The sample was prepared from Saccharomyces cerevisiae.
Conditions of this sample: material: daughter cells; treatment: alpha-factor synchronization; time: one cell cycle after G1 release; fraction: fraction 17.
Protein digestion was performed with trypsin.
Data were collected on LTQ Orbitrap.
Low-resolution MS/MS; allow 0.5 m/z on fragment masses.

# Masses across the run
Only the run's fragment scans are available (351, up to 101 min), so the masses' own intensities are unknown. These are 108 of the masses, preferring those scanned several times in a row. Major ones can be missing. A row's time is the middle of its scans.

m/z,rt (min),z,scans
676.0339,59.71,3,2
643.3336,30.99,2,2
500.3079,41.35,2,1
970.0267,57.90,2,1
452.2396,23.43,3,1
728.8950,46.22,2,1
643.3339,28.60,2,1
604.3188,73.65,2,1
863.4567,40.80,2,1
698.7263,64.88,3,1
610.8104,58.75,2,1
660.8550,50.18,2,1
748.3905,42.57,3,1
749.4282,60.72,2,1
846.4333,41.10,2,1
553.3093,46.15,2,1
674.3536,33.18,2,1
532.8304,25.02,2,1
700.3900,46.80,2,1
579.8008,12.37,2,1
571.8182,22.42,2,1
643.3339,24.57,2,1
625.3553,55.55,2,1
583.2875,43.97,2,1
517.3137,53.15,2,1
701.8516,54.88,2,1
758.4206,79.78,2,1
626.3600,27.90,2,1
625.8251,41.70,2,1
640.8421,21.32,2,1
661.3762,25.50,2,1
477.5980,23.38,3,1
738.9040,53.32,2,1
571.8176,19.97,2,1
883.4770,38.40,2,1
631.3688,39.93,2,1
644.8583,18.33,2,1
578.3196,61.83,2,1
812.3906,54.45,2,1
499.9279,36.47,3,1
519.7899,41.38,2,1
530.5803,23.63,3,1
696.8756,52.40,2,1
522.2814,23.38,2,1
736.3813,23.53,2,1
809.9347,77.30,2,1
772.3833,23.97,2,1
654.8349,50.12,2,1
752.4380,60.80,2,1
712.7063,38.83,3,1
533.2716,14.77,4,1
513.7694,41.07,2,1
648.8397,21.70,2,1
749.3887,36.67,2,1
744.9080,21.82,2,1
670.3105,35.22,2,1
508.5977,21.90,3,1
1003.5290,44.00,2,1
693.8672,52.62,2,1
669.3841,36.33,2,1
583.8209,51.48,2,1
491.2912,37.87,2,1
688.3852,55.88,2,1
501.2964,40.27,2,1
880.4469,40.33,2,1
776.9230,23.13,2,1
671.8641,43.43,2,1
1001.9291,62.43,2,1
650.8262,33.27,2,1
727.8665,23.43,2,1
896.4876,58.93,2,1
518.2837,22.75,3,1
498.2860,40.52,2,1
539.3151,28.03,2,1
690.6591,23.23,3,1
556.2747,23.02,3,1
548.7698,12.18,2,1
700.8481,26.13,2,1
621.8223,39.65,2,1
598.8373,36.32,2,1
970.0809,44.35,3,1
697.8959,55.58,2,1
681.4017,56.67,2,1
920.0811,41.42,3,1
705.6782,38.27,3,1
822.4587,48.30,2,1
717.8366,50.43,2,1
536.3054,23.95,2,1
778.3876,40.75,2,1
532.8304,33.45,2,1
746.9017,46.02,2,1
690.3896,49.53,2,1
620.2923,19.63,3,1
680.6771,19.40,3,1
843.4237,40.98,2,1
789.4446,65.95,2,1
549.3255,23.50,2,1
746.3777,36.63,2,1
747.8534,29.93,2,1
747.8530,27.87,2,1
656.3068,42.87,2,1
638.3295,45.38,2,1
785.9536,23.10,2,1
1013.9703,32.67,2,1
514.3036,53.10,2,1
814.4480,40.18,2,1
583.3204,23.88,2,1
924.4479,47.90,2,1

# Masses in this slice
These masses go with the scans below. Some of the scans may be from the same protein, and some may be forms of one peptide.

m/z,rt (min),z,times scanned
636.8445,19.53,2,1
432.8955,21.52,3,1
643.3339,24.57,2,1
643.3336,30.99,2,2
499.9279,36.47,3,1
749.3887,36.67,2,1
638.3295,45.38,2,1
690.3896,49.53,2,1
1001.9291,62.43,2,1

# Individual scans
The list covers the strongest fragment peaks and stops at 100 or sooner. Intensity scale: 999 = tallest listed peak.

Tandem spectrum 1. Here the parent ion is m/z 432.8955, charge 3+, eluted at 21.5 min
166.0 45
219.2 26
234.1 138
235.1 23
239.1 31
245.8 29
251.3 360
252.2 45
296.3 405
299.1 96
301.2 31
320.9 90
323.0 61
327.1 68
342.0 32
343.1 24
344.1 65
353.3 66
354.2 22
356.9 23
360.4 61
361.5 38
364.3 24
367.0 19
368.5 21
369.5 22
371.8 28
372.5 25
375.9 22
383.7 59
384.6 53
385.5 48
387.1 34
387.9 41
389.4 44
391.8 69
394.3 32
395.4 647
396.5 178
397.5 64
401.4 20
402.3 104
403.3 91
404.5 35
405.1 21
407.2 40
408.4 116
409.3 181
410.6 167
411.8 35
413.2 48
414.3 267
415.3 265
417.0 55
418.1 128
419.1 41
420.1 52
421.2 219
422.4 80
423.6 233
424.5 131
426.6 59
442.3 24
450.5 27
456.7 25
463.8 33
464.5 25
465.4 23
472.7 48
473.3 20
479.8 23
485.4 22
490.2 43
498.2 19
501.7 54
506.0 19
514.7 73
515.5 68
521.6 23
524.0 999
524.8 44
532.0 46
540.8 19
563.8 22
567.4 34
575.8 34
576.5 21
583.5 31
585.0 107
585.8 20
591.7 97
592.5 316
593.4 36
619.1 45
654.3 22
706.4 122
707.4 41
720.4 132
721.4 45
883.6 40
Fragment ions: 524.0 y8++, 395.4 y9+++ or b6-H2O++, 296.3 y5++, 251.3 b2, 592.5 y9++, 414.3 b3, 720.4 y6, 706.4 b5, 353.3 y3, 721.4 y6 isotope, 707.4 b5 isotope, 883.6 y7, 354.2 y3 isotope
Putative IDs: {"IHYYETHLSK(+6)": "99%"}
Source protein: Bud site selection protein 22 (BUD22, Q04347)

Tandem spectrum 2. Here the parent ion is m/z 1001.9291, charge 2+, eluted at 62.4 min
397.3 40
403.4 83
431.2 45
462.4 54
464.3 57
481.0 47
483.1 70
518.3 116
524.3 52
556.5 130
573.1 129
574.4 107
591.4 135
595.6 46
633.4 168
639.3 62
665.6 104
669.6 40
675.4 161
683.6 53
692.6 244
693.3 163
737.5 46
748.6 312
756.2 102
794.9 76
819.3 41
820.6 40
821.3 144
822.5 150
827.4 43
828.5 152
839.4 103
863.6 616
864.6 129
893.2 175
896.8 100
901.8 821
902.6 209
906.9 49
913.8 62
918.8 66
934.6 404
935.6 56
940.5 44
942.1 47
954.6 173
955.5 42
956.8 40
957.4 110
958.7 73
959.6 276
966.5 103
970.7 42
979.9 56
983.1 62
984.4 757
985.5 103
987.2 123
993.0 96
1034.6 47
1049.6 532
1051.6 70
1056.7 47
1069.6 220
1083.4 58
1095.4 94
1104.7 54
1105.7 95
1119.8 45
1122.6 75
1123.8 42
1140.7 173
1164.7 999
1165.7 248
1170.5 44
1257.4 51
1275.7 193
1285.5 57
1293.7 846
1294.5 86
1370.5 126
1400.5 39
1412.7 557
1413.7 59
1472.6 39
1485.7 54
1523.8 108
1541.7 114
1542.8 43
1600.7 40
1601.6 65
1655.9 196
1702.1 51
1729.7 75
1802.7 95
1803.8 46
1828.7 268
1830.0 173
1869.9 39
Fragment ions: 901.8 y15++, 1412.7 y12, 1655.9 y14, 828.5 y14++, 591.4 b5, 1541.7 y13, 574.4 b5-NH3, 993.0 parent-H2O++, 1802.7 y15, 639.3 y5, 1413.7 y12 isotope, 524.3 y4, 1803.8 y15 isotope, 1170.5 y10, 940.5 y8, 1542.8 y13 isotope
Putative IDs: {"TVFNELEDDADDDDEVR(+6)": "99%"}
Source protein: Glutamine sensor PIB2 (PIB2, P53191)

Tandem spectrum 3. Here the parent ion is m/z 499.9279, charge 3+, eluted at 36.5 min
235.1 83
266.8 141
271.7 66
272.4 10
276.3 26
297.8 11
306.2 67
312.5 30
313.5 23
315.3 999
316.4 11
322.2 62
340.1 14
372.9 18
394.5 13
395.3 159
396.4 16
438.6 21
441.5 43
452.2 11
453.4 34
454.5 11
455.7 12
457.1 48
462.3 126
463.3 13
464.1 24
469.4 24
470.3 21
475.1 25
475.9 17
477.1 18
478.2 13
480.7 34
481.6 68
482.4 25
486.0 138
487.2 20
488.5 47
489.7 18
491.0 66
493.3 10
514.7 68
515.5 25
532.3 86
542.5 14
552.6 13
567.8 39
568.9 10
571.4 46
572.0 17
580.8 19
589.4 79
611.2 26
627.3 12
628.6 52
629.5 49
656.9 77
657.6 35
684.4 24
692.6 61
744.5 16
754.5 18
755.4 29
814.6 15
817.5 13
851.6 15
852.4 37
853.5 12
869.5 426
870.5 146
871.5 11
Fragment ions: 315.3 y5++, 869.5 b9, 395.3 y3, 870.5 b9 isotope, 266.8 y4++, 462.3 y12+++, 532.3 y4, 656.9 y11++, 692.6 y12++, 628.6 y10++, 571.4 y9++, 441.5 y7++, 396.4 y3 isotope
Putative IDs: {"GGAGNIFHDPHLTR(+6)": "99%"}
Source protein: Protein PAR32 (PAR32, Q12515)

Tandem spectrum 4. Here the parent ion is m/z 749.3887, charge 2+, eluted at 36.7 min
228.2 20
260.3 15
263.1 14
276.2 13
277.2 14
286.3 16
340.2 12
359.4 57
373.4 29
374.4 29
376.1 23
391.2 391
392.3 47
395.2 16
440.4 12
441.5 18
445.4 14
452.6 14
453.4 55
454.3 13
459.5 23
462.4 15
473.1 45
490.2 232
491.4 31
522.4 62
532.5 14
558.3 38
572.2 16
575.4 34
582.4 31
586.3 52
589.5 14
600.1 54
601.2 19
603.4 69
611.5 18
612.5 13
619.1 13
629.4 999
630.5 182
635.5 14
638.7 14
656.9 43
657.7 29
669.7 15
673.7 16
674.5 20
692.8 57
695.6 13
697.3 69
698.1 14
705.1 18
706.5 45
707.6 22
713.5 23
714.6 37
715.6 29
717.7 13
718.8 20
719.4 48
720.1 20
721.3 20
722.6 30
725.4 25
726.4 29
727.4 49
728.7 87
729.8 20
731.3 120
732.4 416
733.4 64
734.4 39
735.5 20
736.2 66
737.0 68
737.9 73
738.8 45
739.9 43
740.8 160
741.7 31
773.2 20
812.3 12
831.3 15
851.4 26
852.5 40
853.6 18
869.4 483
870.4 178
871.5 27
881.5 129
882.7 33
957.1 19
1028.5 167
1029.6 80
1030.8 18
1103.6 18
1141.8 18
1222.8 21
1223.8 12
Fragment ions: 629.4 y5, 869.4 b9, 630.5 y5 isotope, 870.4 b9 isotope, 1028.5 y8, 881.5 y7, 1029.6 y8 isotope, 736.2 b8-H2O, 453.4 b6-NH3, 727.4 y6-NH3, 656.9 y11++, 852.5 b9-NH3, 882.7 y7 isotope, 851.4 b9-H2O, 853.6 b9-NH3 isotope, 454.3 b6-NH3 isotope
Putative IDs: {"GGAGNIFHDPHLTR(+6)": "99%"}
Source protein: Protein PAR32 (PAR32, Q12515)

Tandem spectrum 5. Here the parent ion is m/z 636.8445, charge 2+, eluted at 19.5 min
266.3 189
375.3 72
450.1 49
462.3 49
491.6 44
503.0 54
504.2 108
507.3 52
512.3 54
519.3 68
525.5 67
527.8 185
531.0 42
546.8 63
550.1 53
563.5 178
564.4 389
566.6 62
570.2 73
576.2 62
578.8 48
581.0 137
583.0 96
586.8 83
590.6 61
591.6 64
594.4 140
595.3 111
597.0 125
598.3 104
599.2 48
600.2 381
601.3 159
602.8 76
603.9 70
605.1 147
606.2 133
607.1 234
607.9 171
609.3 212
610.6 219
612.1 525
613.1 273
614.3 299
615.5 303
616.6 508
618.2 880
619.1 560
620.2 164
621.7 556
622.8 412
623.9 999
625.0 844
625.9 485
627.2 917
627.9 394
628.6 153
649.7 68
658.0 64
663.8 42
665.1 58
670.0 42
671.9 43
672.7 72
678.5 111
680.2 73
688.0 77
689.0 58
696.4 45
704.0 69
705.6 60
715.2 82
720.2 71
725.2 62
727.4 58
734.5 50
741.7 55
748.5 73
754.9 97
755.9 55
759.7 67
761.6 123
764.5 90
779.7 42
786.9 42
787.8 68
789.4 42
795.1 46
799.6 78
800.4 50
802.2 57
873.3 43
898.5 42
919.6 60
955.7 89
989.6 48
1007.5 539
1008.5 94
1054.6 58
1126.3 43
Fragment ions: 1007.5 b10, 627.9 parent-H2O++, 266.3 y2, 527.8 y10++, 761.6 y7, 1008.5 b10 isotope, 955.7 y9, 748.5 b7, 375.3 b4, 525.5 y5, 1054.6 y10, 512.3 b5, 507.3 y5-H2O, 989.6 b10-H2O, 898.5 y8
Putative IDs: {"AFVGHHVSGDLK(+6)": "99%"}
Source protein: Good for full DBP5 activity protein 2 (GFD2, P25370)

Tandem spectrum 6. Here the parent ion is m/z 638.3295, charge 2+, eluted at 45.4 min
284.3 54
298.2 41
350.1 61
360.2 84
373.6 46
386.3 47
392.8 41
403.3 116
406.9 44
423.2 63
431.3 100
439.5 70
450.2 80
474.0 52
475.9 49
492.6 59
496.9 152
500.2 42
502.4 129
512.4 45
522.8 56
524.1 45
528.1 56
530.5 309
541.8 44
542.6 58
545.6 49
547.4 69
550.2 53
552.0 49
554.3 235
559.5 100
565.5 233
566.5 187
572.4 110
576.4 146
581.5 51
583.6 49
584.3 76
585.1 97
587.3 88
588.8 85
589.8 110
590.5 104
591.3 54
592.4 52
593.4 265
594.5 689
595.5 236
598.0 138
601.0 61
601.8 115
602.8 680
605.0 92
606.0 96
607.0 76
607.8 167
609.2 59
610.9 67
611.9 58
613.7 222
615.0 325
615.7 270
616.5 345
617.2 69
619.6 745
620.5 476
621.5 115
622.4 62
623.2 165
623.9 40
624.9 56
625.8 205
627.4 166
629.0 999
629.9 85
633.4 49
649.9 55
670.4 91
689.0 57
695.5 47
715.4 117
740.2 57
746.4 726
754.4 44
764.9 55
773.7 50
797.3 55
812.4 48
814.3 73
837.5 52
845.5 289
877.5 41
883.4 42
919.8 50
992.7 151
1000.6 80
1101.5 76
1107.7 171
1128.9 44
Fragment ions: 629.0 parent-H2O++, 746.4 y6, 602.8 y10++, 530.5 b5, 845.5 y7, 1107.7 y9, 496.9 y8++, 992.7 y8, 576.4 y4, 403.3 a4, 431.3 b4, 559.5 y4-NH3, 1000.6 b9, 439.5 y3, 284.3 b3, 837.5 b8, 633.4 y5, 512.4 b5-H2O
Putative IDs: {"APDFVIGHYTR": "99%"}
Source protein: Uncharacterized protein YOR385W (YOR385W, Q08909)

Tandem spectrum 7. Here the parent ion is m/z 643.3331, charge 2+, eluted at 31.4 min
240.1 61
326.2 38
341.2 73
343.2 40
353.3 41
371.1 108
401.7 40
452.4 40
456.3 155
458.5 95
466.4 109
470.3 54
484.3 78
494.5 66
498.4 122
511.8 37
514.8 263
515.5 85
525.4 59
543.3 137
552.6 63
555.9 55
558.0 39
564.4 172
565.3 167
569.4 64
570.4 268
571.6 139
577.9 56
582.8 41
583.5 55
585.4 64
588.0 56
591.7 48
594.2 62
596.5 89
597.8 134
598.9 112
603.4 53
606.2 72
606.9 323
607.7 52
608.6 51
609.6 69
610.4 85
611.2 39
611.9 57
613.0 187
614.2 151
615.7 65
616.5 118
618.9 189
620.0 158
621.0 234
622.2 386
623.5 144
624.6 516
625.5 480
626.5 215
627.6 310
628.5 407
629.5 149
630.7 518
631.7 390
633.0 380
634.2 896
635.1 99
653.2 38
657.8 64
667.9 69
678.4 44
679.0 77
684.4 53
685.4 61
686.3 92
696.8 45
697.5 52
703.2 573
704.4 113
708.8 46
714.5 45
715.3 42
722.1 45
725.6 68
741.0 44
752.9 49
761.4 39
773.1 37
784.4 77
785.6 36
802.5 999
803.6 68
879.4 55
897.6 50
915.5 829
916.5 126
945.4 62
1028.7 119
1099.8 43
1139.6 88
Fragment ions: 802.5 y7, 634.2 parent-H2O++, 915.5 y8, 703.2 y6, 570.4 b11++, 514.8 y9++, 564.4 y10++, 456.3 y4, 543.3 y5, 916.5 y8 isotope, 1028.7 y9, 466.4 b5-H2O, 371.1 b4, 458.5 y8++, 686.3 y6-NH3, 1139.6 b11, 484.3 b5, 784.4 y7-H2O, 341.2 y3, 803.6 y7 isotope, 725.6 b7-H2O, 945.4 b9, 685.4 y6-H2O, 240.1 b3-H2O, 583.5 b6, 353.3 b4-H2O, 785.6 y7-H2O isotope
Putative IDs: {"GTVIIVC(cam)SDGHK": "99%"}
Source protein: UTP--glucose-1-phosphate uridylyltransferase (UGP1, P32861)

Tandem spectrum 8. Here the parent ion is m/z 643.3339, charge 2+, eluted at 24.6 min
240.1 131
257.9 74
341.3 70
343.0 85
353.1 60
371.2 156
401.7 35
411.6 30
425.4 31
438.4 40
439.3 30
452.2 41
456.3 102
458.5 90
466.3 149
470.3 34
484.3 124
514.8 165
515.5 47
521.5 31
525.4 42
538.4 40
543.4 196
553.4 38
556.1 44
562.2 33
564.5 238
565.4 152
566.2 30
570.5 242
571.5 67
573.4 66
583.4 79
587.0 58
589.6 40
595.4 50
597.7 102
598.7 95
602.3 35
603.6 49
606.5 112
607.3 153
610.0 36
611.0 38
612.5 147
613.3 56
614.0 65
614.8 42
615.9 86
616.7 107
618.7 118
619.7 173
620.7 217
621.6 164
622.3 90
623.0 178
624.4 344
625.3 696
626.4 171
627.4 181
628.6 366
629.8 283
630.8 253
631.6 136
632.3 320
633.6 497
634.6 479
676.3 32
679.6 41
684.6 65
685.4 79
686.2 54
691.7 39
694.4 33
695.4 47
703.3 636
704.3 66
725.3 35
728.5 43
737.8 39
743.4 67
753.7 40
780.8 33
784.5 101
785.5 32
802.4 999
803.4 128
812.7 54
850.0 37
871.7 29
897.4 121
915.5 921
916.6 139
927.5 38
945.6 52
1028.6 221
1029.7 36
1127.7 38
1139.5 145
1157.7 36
Same precursor as scan 7, but 7 min earlier. The peaks in common include that scan's y5, y6, y7, y8, y8++, y9, y9++ and y10++.
Fragment ions: 802.4 y7, 915.5 y8, 703.3 y6, 570.5 b11++, 564.5 y10++, 1028.6 y9, 543.4 y5, 514.8 y9++, 371.2 b4, 466.3 b5-H2O, 1139.5 b11, 916.6 y8 isotope, 803.4 y7 isotope, 484.3 b5, 897.4 y8-H2O, 456.3 y4 or a5, 458.5 y8++, 583.4 b6, 685.4 y6-H2O, 341.3 y3, 743.4 b7, 704.3 y6 isotope, 945.6 b9, 525.4 y5-H2O, 1127.7 y10, 927.5 b9-H2O, 1029.7 y9 isotope
Putative IDs: {"GTVIIVC(cam)SDGHK": "99%"}
Source protein: UTP--glucose-1-phosphate uridylyltransferase (UGP1, P32861)

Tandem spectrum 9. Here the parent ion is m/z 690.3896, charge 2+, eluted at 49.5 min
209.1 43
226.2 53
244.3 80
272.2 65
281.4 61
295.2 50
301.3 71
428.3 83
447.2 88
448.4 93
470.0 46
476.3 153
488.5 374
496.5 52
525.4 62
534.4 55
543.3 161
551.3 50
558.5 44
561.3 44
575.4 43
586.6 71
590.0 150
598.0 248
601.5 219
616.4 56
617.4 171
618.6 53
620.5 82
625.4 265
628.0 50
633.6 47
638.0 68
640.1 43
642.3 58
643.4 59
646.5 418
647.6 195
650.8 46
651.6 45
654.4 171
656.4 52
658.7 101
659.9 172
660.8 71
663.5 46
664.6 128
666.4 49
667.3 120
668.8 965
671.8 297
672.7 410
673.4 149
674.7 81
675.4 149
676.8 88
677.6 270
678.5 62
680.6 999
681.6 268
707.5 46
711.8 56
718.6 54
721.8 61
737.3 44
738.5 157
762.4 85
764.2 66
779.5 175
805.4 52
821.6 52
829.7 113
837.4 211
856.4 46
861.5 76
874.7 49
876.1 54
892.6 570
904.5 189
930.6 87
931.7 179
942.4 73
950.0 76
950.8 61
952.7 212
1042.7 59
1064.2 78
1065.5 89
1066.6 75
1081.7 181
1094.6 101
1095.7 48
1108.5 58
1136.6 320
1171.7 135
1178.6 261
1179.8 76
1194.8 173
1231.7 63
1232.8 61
Fragment ions: 892.6 b8, 488.5 y4, 1136.6 b10, 625.4 b6-NH3, 598.0 y10++, 601.5 y5, 952.7 y8, 837.4 y7, 1081.7 y9, 779.5 b7, 1194.8 y10, 543.3 b5, 738.5 y6, 762.4 b7-NH3, 428.3 b4, 244.3 y2, 525.4 b5-H2O, 281.4 b3-H2O, 642.3 b6, 226.2 y2-H2O
Putative IDs: {"GKLEDVHLPFPK": "99%"}
Source protein: Protein arginine N-methyltransferase 1 (HMT1, P38074)

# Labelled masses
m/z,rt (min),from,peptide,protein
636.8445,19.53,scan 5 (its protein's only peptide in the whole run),AFVGHHVSGDLK(+6),GFD2 (rests on one peptide)
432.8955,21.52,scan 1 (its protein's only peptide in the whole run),IHYYETHLSK(+6),BUD22 (rests on one peptide)
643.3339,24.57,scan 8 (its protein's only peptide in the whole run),GTVIIVC(cam)SDGHK,UGP1 (rests on one peptide)
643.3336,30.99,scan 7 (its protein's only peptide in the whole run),GTVIIVC(cam)SDGHK,UGP1 (rests on one peptide)
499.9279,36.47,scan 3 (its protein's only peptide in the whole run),GGAGNIFHDPHLTR(+6),PAR32 (rests on one peptide)
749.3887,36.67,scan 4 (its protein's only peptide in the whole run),GGAGNIFHDPHLTR(+6),PAR32 (rests on one peptide)
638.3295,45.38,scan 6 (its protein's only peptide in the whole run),APDFVIGHYTR,YOR385W (rests on one peptide)
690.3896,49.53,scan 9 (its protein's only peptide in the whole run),GKLEDVHLPFPK,HMT1 (rests on one peptide)
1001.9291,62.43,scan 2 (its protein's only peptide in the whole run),TVFNELEDDADDDDEVR(+6),PIB2 (rests on one peptide)